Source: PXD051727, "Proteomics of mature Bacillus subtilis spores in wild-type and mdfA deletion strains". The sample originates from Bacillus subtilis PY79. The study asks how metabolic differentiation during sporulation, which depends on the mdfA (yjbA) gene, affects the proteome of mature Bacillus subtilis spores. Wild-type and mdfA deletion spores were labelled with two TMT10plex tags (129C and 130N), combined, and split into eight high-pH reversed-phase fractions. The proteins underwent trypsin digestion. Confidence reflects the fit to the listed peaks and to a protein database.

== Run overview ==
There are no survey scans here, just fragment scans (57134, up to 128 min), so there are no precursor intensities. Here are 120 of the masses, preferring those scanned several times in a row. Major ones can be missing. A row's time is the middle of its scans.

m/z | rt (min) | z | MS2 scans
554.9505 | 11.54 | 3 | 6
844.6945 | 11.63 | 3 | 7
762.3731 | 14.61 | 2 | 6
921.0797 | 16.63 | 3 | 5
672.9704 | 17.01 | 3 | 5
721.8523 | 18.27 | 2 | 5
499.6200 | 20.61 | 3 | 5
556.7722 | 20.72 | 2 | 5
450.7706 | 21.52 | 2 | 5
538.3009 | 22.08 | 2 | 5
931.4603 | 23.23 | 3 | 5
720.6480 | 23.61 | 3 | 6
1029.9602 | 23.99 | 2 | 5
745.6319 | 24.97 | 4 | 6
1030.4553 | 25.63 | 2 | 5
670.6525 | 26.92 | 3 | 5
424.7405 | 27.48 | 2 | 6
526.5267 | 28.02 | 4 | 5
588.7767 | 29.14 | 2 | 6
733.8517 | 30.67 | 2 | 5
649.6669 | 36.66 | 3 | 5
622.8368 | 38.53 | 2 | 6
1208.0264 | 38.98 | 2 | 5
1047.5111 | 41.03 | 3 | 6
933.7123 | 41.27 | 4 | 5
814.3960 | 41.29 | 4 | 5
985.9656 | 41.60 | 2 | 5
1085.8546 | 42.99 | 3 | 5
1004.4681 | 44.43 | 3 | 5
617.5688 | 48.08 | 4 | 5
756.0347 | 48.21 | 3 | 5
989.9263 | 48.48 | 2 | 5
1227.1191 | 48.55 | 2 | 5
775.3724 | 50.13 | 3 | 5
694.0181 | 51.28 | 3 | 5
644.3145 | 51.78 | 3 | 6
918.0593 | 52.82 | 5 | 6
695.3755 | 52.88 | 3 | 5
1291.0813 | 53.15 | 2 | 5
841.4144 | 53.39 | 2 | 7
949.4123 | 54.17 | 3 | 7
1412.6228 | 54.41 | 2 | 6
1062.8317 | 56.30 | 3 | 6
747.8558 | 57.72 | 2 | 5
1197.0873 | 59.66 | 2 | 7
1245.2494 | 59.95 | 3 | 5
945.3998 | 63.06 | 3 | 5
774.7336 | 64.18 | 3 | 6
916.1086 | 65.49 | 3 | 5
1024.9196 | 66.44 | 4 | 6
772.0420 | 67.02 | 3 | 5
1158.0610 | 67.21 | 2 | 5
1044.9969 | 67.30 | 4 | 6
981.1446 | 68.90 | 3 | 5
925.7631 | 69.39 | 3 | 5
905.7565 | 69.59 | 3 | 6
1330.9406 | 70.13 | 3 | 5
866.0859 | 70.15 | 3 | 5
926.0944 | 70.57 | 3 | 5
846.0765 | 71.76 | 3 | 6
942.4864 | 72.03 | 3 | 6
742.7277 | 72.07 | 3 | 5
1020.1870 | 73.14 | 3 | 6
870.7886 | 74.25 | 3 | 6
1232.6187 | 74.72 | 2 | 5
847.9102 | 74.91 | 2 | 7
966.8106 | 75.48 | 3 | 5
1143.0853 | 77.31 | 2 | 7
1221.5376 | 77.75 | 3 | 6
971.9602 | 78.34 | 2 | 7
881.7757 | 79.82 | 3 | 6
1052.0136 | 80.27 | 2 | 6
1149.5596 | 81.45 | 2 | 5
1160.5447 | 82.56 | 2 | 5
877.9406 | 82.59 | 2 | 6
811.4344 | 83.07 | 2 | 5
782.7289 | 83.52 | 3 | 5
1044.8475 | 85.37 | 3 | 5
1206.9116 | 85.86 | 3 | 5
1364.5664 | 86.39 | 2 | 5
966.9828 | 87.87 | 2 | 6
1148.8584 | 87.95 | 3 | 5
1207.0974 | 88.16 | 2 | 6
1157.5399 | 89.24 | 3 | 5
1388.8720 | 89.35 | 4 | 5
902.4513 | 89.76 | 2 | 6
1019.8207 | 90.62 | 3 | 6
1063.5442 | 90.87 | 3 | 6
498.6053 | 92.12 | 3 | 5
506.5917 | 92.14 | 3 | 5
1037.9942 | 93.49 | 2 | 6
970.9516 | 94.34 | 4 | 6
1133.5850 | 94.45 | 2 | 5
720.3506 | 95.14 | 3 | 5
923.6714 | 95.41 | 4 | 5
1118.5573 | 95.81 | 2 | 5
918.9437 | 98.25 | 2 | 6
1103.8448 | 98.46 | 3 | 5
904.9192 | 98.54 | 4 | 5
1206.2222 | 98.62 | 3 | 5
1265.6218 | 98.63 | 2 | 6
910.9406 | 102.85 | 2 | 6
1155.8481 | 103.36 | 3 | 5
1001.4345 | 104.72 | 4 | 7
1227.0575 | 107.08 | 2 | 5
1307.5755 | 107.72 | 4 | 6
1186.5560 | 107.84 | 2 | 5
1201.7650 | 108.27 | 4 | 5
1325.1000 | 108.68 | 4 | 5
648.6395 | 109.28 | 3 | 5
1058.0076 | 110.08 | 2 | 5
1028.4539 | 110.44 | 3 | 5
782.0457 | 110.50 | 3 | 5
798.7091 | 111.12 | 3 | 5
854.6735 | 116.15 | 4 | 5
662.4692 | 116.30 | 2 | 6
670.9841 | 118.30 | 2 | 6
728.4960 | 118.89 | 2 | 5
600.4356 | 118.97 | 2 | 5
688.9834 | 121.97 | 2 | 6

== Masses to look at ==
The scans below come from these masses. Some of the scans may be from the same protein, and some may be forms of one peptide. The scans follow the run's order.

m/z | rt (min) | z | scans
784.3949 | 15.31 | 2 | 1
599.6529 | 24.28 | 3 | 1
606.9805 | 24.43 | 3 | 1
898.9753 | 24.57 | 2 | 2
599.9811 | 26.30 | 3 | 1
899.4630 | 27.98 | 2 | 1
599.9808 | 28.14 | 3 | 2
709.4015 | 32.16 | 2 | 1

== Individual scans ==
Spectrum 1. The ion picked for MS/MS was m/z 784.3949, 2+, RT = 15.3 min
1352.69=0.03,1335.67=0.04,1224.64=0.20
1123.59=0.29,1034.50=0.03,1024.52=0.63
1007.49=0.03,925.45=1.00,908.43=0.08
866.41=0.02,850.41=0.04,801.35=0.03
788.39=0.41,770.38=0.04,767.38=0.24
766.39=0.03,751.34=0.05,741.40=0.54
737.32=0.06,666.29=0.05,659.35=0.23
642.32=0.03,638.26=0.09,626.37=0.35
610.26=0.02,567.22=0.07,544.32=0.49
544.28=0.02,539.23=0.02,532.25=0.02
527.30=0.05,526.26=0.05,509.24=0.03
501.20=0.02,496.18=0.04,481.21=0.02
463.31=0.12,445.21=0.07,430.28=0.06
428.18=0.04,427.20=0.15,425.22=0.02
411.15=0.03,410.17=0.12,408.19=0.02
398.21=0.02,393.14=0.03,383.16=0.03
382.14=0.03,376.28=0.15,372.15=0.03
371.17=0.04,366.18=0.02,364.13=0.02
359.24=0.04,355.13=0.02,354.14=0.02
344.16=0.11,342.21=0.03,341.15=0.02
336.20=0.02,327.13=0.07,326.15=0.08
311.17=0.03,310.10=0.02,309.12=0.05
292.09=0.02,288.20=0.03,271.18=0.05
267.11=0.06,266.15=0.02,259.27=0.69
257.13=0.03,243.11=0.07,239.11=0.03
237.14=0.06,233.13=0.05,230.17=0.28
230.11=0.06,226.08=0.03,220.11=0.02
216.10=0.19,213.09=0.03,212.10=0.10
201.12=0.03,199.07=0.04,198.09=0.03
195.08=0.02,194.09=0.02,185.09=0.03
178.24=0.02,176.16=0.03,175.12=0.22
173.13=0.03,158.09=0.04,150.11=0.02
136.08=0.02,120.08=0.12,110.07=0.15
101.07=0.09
Marked peaks: 101.07 = Q immonium; 110.07 = H immonium; 158.09 = y1-NH3; 173.13 = internal-TV-CO; 175.12 = y1; 198.09 = b2-H2O; 199.07 = b2-NH3; 201.12 = internal-TV; 212.10 = internal-QT-H2O; 216.10 = b2; 230.11 = internal-QT; 237.14 = internal-VH; 239.11 = internal-HE-CO; 243.11 = internal-NQ; 257.13 = internal-NAA; 267.11 = internal-HE; 271.18 = y2-NH3; 288.20 = y2; 326.15 = b3-H2O; 327.13 = b3-NH3; 336.20 = internal-VVH; 342.21 = y3-NH3; 344.16 = b3; 359.24 = y3; 364.13 = internal-HED-H2O; 366.18 = internal-VHE; 372.15 = internal-DNAA; 382.14 = internal-HED; 427.20 = b4-H2O; 428.18 = b4-NH3; 430.28 = y4; 445.21 = b4; 481.21 = internal-VHED; 496.18 = internal-HEDN; 526.26 = b5-H2O; 527.30 = y5-NH3; 544.28 = b5; 544.32 = y5; 642.32 = y6-NH3; 659.35 = y6; 770.38 = y7-H2O; 788.39 = y7; 908.43 = y8-NH3; 925.45 = y8; 1007.49 = y9-NH3; 1024.52 = y9; 1123.59 = y10; 1224.64 = y11; 1335.67 = y12-NH3; 1352.69 = y12
Candidate: TNQTVVHEDNAAIR
Posterior probability: 99%
Protein: Large ribosomal subunit protein uL30 (rpmD, P19947)

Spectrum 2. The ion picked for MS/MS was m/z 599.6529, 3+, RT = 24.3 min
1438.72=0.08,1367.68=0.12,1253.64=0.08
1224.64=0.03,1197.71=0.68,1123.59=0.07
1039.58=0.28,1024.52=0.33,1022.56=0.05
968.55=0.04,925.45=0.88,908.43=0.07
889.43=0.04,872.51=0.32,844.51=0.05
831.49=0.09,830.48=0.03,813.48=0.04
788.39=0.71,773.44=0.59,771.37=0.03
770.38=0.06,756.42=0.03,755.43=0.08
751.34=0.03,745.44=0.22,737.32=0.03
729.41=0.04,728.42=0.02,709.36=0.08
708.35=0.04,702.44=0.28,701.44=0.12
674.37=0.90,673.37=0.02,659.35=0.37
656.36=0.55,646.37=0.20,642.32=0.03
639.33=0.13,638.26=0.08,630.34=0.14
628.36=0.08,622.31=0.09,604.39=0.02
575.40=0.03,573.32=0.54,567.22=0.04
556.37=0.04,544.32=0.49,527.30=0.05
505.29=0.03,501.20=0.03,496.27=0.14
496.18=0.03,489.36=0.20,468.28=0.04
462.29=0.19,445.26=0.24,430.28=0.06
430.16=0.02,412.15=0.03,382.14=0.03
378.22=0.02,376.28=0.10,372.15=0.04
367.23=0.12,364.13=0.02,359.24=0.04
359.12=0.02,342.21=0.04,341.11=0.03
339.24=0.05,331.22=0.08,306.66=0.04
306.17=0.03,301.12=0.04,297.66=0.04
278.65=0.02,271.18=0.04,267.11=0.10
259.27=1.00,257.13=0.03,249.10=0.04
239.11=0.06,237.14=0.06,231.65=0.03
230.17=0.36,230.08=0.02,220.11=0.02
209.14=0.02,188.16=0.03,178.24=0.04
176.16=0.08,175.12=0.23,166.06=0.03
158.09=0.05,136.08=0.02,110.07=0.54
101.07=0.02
Against scan 1, this peptide measures about 229.16 Da heavier. Shared peaks include scan 1's y4, y5, y6, y7, y8, y9, y10 and y11. Shifted by that mass: scan 1's b2 to 445.26, b3 to 573.32, b4 to 674.37, b5 to 773.44.
Marked peaks: 101.07 = Q immonium; 110.07 = H immonium; 158.09 = y1-NH3; 175.12 = y1; 209.14 = internal-VH-CO; 230.08 = internal-DN; 230.17 = whole tag; 237.14 = internal-VH; 239.11 = internal-HE-CO; 249.10 = internal-HE-H2O; 257.13 = internal-NAA; 267.11 = internal-HE; 271.18 = y2-NH3; 301.12 = internal-DNA; 331.22 = b1; 341.11 = internal-EDN-H2O; 342.21 = y3-NH3; 359.12 = internal-EDN; 359.24 = y3; 364.13 = internal-HED-H2O; 372.15 = internal-DNAA; 382.14 = internal-HED; 430.16 = internal-EDNA; 430.28 = y4; 445.26 = b2; 496.18 = internal-HEDN; 505.29 = b7 2+; 527.30 = y5-NH3; 544.32 = y5; 573.32 = b3; 642.32 = y6-NH3; 646.37 = a4; 656.36 = b4-H2O; 659.35 = y6; 674.37 = b4; 745.44 = a5; 755.43 = b5-H2O; 770.38 = y7-H2O; 771.37 = y7-NH3; 773.44 = b5; 788.39 = y7; 844.51 = a6; 872.51 = b6; 908.43 = y8-NH3; 925.45 = y8; 1024.52 = y9; 1123.59 = y10; 1224.64 = y11; 1253.64 = b9; 1367.68 = b10; 1438.72 = b11
Candidate: [+229.1629]-TNQTVVHEDNAAIR
Posterior probability: 99%
Protein: Large ribosomal subunit protein uL30 (rpmD, P19947)

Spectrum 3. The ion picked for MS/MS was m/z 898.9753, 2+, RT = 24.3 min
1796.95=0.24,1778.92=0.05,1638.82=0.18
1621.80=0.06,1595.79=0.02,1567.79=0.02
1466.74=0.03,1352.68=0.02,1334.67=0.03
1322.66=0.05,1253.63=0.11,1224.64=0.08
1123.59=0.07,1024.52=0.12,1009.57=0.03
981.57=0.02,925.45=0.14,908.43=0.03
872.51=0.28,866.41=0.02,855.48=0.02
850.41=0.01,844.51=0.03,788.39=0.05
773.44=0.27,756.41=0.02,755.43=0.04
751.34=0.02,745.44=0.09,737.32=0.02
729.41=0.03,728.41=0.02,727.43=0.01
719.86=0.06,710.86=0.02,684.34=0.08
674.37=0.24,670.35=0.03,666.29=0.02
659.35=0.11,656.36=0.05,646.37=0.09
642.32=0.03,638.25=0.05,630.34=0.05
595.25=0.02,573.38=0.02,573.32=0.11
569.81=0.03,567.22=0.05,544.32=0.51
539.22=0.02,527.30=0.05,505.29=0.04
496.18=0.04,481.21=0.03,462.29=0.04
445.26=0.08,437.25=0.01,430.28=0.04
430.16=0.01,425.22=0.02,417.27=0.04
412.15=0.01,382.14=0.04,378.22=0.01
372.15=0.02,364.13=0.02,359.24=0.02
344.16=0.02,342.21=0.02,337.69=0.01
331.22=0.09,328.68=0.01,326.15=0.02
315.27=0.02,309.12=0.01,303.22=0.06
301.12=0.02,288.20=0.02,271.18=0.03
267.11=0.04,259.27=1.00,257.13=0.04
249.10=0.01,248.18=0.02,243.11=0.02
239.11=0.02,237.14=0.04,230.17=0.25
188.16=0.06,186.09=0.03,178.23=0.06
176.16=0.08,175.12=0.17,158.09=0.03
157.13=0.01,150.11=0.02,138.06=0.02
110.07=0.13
Same neutral mass as scan 2, at another charge and at about the same time. Recurring here: scan 2's y4, y5, y6, y7, y8, y9, y10 and y11.
Marked peaks: 110.07 = H immonium; 158.09 = y1-NH3; 175.12 = y1; 186.09 = internal-NA; 230.17 = whole tag; 237.14 = internal-VH; 239.11 = internal-HE-CO; 243.11 = internal-NQ; 249.10 = internal-HE-H2O; 257.13 = internal-NAA; 267.11 = internal-HE; 271.18 = y2-NH3; 288.20 = y2; 301.12 = internal-DNA; 303.22 = a1; 326.15 = internal-NQT-H2O; 331.22 = b1; 342.21 = y3-NH3; 344.16 = internal-NQT; 359.24 = y3; 364.13 = internal-HED-H2O; 372.15 = internal-DNAA; 382.14 = internal-HED; 417.27 = a2; 430.16 = internal-EDNA; 430.28 = y4; 437.25 = internal-TVVH; 445.26 = b2; 481.21 = internal-VHED; 496.18 = internal-HEDN; 505.29 = b7 2+; 527.30 = y5-NH3; 544.32 = y5; 569.81 = b8 2+; 573.32 = b3; 642.32 = y6-NH3; 646.37 = a4; 656.36 = b4-H2O; 659.35 = y6; 674.37 = b4; 684.34 = b10 2+; 710.86 = b11-H2O 2+; 719.86 = b11 2+; 745.44 = a5; 755.43 = b5-H2O; 756.41 = b5-NH3; 773.44 = b5; 788.39 = y7; 844.51 = a6; 855.48 = b6-NH3; 872.51 = b6; 908.43 = y8-NH3; 925.45 = y8; 981.57 = a7; 1009.57 = b7; 1024.52 = y9; 1123.59 = y10; 1224.64 = y11; 1253.63 = b9; 1352.68 = y12; 1466.74 = y13; 1796.95 = precursor
Candidate: [+229.1629]-TNQTVVHEDNAAIR
Posterior probability: 99%
Protein: Large ribosomal subunit protein uL30 (rpmD, P19947)

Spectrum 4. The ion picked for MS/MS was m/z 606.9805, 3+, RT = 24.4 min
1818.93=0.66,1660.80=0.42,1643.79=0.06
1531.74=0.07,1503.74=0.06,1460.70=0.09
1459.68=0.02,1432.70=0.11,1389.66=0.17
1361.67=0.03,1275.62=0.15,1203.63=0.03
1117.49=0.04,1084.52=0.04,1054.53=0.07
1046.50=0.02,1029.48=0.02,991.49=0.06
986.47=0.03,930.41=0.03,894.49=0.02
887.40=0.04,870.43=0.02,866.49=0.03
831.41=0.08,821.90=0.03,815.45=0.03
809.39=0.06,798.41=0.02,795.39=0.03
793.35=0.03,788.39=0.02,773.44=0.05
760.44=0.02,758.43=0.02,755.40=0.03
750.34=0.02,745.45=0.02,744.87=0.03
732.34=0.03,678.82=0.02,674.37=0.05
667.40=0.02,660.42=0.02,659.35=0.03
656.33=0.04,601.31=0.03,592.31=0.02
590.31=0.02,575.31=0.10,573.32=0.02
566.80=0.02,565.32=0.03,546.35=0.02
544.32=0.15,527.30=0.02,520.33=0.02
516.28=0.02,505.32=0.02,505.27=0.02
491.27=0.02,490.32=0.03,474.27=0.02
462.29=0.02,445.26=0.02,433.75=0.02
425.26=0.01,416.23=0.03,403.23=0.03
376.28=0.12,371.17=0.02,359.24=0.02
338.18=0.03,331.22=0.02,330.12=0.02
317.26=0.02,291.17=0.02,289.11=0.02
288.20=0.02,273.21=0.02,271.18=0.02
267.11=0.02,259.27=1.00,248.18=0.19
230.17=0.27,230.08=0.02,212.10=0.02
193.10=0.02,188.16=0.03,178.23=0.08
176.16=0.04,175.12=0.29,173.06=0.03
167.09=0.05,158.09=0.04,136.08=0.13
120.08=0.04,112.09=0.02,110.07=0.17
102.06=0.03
Marked peaks: none
Candidate: none found

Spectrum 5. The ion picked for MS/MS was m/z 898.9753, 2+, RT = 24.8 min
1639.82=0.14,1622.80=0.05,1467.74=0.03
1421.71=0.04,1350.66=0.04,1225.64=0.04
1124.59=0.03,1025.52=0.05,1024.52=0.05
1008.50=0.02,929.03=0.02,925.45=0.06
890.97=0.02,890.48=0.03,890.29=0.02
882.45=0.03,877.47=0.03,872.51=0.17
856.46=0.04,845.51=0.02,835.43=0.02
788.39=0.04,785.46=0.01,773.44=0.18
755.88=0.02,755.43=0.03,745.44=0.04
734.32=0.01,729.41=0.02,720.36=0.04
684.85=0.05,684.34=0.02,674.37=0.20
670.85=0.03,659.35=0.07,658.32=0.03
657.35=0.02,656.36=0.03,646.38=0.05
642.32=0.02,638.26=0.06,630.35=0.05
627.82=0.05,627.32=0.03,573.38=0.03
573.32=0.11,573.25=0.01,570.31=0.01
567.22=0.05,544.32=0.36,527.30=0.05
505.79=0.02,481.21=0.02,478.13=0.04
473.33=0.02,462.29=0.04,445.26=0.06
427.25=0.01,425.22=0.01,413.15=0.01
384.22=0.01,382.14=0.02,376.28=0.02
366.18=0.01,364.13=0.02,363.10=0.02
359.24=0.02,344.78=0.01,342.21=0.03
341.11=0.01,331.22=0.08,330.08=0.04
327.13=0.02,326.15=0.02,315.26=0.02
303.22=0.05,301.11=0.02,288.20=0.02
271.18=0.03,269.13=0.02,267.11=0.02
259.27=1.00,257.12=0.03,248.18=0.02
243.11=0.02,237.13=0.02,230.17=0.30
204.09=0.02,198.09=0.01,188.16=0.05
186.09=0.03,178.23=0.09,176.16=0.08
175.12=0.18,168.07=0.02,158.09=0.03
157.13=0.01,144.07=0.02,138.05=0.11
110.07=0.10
Same precursor as scan 3. Recurring here: that scan's y1, y2, y3, y5, y6, y7, y8 and y9.
Marked peaks: 110.07 = H immonium; 158.09 = y1-NH3; 175.12 = y1; 230.17 = whole tag; 257.12 = internal-NAA; 271.18 = y2-NH3; 288.20 = y2; 301.11 = internal-DNA; 303.22 = a1; 331.22 = b1; 342.21 = y3-NH3; 359.24 = y3; 364.13 = internal-HED-H2O; 366.18 = internal-VHE; 382.14 = internal-HED; 427.25 = b2-H2O; 445.26 = b2; 481.21 = internal-VHED; 527.30 = y5-NH3; 544.32 = y5; 573.32 = b3; 627.32 = b9 2+; 642.32 = y6-NH3; 646.38 = a4; 656.36 = b4-H2O; 657.35 = b4-NH3; 659.35 = y6; 674.37 = b4; 684.34 = b10 2+; 745.44 = a5; 755.43 = b5-H2O; 773.44 = b5; 788.39 = y7; 872.51 = b6; 925.45 = y8; 1024.52 = y9; 1025.52 = y9 isotope; 1350.66 = b10-NH3
Candidate: [+229.1629]-TNQTVVHEDNAAIR
Posterior probability: 99%
Protein: Large ribosomal subunit protein uL30 (rpmD, P19947)

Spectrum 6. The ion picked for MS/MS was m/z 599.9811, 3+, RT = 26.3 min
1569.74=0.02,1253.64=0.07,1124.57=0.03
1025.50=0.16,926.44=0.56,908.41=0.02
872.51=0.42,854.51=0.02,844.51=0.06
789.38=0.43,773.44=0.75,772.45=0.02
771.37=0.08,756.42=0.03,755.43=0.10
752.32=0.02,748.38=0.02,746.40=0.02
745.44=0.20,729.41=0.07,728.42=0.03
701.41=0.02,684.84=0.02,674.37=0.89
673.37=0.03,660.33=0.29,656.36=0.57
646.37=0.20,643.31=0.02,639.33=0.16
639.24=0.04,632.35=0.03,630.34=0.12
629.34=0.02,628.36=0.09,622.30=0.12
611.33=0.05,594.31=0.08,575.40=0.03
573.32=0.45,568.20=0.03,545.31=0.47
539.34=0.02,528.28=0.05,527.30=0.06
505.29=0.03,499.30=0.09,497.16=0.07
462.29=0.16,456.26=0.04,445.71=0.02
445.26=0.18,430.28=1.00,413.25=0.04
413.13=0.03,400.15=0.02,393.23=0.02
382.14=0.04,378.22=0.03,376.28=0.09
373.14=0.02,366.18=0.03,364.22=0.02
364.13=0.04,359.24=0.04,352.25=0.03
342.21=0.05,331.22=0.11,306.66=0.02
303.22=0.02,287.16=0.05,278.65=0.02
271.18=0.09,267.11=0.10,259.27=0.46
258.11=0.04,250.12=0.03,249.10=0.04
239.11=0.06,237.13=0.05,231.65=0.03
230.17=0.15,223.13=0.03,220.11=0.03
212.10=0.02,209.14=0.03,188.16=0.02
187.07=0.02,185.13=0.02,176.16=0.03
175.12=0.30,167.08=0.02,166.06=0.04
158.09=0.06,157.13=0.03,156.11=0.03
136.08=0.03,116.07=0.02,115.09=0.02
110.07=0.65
Compared with scan 2, the neutral mass is about 0.98 Da heavier. The peaks in common include that scan's b4, b5, b6, b7 2+, b9, y1, y3 and y4. Shifted by that mass: that scan's y5 to 545.31, y6 to 660.33, y7 to 789.38, y8 to 926.44, y9 to 1025.50.
Marked peaks: 110.07 = H immonium; 157.13 = internal-AI-CO; 158.09 = y1-NH3; 175.12 = y1; 185.13 = internal-AI; 187.07 = internal-N[+0.9840]A; 209.14 = internal-VH-CO; 230.17 = whole tag; 237.13 = internal-VH; 239.11 = internal-HE-CO; 249.10 = internal-HE-H2O; 258.11 = internal-N[+0.9840]AA; 267.11 = internal-HE; 271.18 = y2-NH3; 303.22 = a1; 331.22 = b1; 342.21 = y3-NH3; 359.24 = y3; 364.13 = internal-HED-H2O; 366.18 = internal-VHE; 373.14 = internal-DN[+0.9840]AA; 382.14 = internal-HED; 413.25 = y4-NH3; 430.28 = y4; 445.26 = b2; 497.16 = internal-HEDN[+0.9840]; 505.29 = b7 2+; 528.28 = y5-NH3; 545.31 = y5; 573.32 = b3; 594.31 = precursor-NH3 3+; 643.31 = y6-NH3; 646.37 = a4; 656.36 = b4-H2O; 660.33 = y6; 674.37 = b4; 684.84 = b10 2+; 745.44 = a5; 755.43 = b5-H2O; 771.37 = y7-H2O; 773.44 = b5; 789.38 = y7; 844.51 = a6; 872.51 = b6; 926.44 = y8; 1025.50 = y9; 1124.57 = y10; 1253.64 = b9
Candidate: [+229.1629]-TNQTVVHEDN[+0.9840]AAIR
Posterior probability: 99%
Protein: Large ribosomal subunit protein uL30 (rpmD, P19947)

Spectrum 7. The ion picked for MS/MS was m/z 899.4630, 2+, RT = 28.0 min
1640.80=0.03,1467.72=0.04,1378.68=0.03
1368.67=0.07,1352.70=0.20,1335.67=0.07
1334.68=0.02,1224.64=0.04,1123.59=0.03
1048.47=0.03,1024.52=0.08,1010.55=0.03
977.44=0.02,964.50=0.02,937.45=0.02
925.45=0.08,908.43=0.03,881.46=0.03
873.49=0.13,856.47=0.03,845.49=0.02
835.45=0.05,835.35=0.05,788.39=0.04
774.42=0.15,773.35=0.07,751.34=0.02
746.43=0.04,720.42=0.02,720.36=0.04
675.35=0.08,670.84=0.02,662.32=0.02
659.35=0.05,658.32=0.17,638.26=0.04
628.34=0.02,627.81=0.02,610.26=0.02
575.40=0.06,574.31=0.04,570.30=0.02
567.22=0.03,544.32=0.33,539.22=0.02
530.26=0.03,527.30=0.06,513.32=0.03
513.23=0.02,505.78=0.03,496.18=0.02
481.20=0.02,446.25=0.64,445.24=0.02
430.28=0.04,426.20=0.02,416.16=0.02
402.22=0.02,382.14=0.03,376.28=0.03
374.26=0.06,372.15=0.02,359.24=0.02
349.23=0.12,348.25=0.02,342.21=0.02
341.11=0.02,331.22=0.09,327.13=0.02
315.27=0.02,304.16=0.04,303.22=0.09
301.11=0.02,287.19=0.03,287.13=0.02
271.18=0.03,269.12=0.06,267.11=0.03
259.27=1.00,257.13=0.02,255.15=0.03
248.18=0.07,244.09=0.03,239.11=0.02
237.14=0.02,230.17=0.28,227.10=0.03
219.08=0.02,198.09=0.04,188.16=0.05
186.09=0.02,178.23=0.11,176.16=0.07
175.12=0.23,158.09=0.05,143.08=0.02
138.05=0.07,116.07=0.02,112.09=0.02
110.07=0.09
The same neutral mass as scan 6, in a different charge state, but 2 min later. A modification may sit on another residue here, which would move the fragments between the two sites. Shared peaks include that scan's b1, y1, y3 and y4.
Marked peaks: 110.07 = H immonium; 112.09 = R-NH3 immonium; 143.08 = internal-AA; 158.09 = y1-NH3; 175.12 = y1; 186.09 = internal-NA; 230.17 = whole tag; 237.14 = internal-VH; 239.11 = internal-HE-CO; 244.09 = internal-N[+0.9840]Q; 257.13 = internal-NAA; 267.11 = internal-HE; 271.18 = y2-NH3; 301.11 = internal-DNA; 303.22 = a1; 331.22 = b1; 342.21 = y3-NH3; 359.24 = y3; 372.15 = internal-DNAA; 382.14 = internal-HED; 430.28 = y4; 446.25 = b2; 481.20 = internal-VHED; 496.18 = internal-HEDN; 505.78 = b7 2+; 527.30 = y5-NH3; 544.32 = y5; 570.30 = b8 2+; 574.31 = b3; 627.81 = b9 2+; 659.35 = y6; 675.35 = b4; 720.36 = b11 2+; 746.43 = a5; 774.42 = b5; 788.39 = y7; 845.49 = a6; 856.47 = b6-NH3; 873.49 = b6; 908.43 = y8-NH3; 925.45 = y8; 1010.55 = b7; 1024.52 = y9; 1123.59 = y10; 1224.64 = y11; 1334.68 = y12-H2O; 1335.67 = y12-NH3; 1352.70 = y12; 1368.67 = b10; 1467.72 = y13
Candidate: [+229.1629]-TN[+0.9840]QTVVHEDNAAIR
Posterior probability: 99%
Protein: Large ribosomal subunit protein uL30 (rpmD, P19947)

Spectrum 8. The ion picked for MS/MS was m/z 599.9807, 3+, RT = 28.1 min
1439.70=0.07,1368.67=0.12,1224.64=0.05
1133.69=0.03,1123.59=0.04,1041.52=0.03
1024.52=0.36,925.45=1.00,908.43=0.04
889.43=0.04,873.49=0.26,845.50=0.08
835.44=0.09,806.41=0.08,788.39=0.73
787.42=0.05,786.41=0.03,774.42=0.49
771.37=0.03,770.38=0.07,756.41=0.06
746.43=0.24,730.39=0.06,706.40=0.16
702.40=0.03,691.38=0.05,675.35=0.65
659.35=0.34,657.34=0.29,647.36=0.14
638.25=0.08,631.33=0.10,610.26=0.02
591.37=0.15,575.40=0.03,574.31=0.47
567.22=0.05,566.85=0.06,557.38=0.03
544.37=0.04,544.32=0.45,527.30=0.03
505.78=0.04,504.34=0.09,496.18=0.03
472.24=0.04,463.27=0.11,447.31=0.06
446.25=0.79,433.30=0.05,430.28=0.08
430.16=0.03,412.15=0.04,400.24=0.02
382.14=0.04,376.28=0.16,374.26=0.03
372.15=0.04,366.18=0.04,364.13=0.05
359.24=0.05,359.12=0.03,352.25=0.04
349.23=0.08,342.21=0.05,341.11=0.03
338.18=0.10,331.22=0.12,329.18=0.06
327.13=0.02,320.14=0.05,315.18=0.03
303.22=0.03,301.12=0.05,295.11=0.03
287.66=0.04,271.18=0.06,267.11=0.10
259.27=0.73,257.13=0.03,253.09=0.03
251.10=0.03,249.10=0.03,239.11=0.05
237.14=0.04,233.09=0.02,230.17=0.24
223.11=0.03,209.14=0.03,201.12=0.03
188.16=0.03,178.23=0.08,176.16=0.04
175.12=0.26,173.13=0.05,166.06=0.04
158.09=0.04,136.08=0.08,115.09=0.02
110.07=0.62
Same precursor as scan 6, but 2 min later. A modification may sit on another residue here, which would move the fragments between the two sites. Shared peaks include that scan's b1, y1, y3 and y4.
Marked peaks: 110.07 = H immonium; 158.09 = y1-NH3; 173.13 = internal-TV-CO; 175.12 = y1; 201.12 = internal-TV; 209.14 = internal-VH-CO; 230.17 = whole tag; 237.14 = internal-VH; 239.11 = internal-HE-CO; 249.10 = internal-HE-H2O; 257.13 = internal-NAA; 267.11 = internal-HE; 271.18 = y2-NH3; 301.12 = internal-DNA; 303.22 = a1; 331.22 = b1; 341.11 = internal-EDN-H2O; 342.21 = y3-NH3; 359.12 = internal-EDN; 359.24 = y3; 364.13 = internal-HED-H2O; 366.18 = internal-VHE; 372.15 = internal-DNAA; 382.14 = internal-HED; 430.16 = internal-EDNA; 430.28 = y4; 446.25 = b2; 496.18 = internal-HEDN; 505.78 = b7 2+; 527.30 = y5-NH3; 544.32 = y5; 574.31 = b3; 647.36 = a4; 657.34 = b4-H2O; 659.35 = y6; 675.35 = b4; 746.43 = a5; 756.41 = b5-H2O; 770.38 = y7-H2O; 774.42 = b5; 788.39 = y7; 845.50 = a6; 873.49 = b6; 908.43 = y8-NH3; 925.45 = y8; 1024.52 = y9; 1123.59 = y10; 1224.64 = y11; 1368.67 = b10; 1439.70 = b11
Candidate: [+229.1629]-TN[+0.9840]QTVVHEDNAAIR
Posterior probability: 99%
Protein: Large ribosomal subunit protein uL30 (rpmD, P19947)

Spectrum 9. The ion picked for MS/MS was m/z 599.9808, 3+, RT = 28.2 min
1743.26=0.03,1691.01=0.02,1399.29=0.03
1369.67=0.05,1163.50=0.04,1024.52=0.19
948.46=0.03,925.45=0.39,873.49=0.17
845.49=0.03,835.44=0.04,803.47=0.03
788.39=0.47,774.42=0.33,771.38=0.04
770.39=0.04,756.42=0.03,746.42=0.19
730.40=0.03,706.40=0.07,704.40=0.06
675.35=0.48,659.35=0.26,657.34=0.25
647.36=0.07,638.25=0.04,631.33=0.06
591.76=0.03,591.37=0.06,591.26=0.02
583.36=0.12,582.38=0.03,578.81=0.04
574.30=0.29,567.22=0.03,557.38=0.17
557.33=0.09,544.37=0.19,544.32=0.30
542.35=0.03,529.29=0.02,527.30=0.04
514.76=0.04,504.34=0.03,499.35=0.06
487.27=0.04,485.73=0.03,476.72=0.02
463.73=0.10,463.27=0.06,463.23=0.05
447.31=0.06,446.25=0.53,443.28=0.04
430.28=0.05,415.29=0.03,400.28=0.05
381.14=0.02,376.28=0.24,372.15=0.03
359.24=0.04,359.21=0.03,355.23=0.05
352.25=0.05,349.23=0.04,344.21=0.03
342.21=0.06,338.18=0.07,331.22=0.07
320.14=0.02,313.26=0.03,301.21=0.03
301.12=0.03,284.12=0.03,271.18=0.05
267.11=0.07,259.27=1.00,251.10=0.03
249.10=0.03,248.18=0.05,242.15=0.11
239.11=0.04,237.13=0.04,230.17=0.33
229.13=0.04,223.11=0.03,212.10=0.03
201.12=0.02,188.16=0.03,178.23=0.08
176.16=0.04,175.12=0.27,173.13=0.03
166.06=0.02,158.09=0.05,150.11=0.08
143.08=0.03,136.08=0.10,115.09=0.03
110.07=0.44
Same precursor as scan 8 and at about the same time. Shared peaks include that scan's y1, y3, y4, y5, y6, y7, y8 and y9.
Marked peaks: 110.07 = H immonium; 115.09 = internal-AA-CO; 143.08 = internal-AA; 158.09 = y1-NH3; 173.13 = internal-TV-CO; 175.12 = y1; 201.12 = internal-TV; 230.17 = whole tag; 237.13 = internal-VH; 239.11 = internal-HE-CO; 249.10 = internal-HE-H2O; 267.11 = internal-HE; 271.18 = y2-NH3; 301.12 = internal-DNA; 331.22 = b1; 342.21 = y3-NH3; 359.24 = y3; 372.15 = internal-DNAA; 430.28 = y4; 446.25 = b2; 463.23 = y8 2+; 527.30 = y5-NH3; 544.32 = y5; 574.30 = b3; 647.36 = a4; 657.34 = b4-H2O; 659.35 = y6; 675.35 = b4; 746.42 = a5; 756.42 = b5-H2O; 770.39 = y7-H2O; 774.42 = b5; 788.39 = y7; 845.49 = a6; 873.49 = b6; 925.45 = y8; 1024.52 = y9
Candidate: [+229.1629]-TN[+0.9840]QTVVHEDNAAIR
Posterior probability: 99%
Protein: Large ribosomal subunit protein uL30 (rpmD, P19947)

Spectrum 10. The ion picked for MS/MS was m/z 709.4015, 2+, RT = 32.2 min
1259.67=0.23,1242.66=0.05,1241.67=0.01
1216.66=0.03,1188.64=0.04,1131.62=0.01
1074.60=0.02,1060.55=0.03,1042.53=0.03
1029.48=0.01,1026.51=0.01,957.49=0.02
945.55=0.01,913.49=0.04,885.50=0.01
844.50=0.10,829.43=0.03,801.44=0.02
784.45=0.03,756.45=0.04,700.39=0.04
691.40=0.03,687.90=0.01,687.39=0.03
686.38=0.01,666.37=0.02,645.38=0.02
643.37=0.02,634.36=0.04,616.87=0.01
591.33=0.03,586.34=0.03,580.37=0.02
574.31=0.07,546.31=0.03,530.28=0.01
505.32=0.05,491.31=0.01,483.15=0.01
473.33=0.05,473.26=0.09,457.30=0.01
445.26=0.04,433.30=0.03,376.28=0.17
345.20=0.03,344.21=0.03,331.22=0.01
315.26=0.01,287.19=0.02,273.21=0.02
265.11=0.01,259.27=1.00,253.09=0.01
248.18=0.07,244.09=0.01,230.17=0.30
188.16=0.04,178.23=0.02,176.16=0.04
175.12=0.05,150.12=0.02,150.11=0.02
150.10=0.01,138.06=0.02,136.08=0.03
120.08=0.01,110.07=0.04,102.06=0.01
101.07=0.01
Marked peaks: 102.06 = E immonium; 230.17 = whole tag; 287.19 = b1; 344.21 = b2; 376.28 = y1; 445.26 = a3; 473.26 = b3; 505.32 = y2; 546.31 = a4; 574.31 = b4; 634.36 = y3; 756.45 = a6; 784.45 = b6; 844.50 = y5; 885.50 = a7; 913.49 = b7; 945.55 = y6; 1042.53 = b8; 1074.60 = y7; 1131.62 = y8
Candidate: [+229.1629]-GGETPIEEK[+229.1629]
Posterior probability: 99%
Protein: Teichoic acid poly(glycerol phosphate) polymerase (tagF, P13485)

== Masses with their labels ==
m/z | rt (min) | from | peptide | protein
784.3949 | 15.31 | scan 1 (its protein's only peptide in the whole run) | TNQTVVHEDNAAIR | rpmD (rests on one peptide)
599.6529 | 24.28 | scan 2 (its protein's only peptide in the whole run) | [+229.1629]-TNQTVVHEDNAAIR | rpmD (rests on one peptide)
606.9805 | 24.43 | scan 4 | unassigned | -
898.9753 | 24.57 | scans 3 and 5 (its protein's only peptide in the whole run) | [+229.1629]-TNQTVVHEDNAAIR | rpmD (rests on one peptide)
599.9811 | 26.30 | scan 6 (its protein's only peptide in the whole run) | [+229.1629]-TNQTVVHEDN[+0.9840]AAIR | rpmD (rests on one peptide)
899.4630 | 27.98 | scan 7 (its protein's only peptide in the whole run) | [+229.1629]-TN[+0.9840]QTVVHEDNAAIR | rpmD (rests on one peptide)
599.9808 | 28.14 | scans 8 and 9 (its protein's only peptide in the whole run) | [+229.1629]-TN[+0.9840]QTVVHEDNAAIR | rpmD (rests on one peptide)
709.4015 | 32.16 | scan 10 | [+229.1629]-GGETPIEEK[+229.1629] | tagF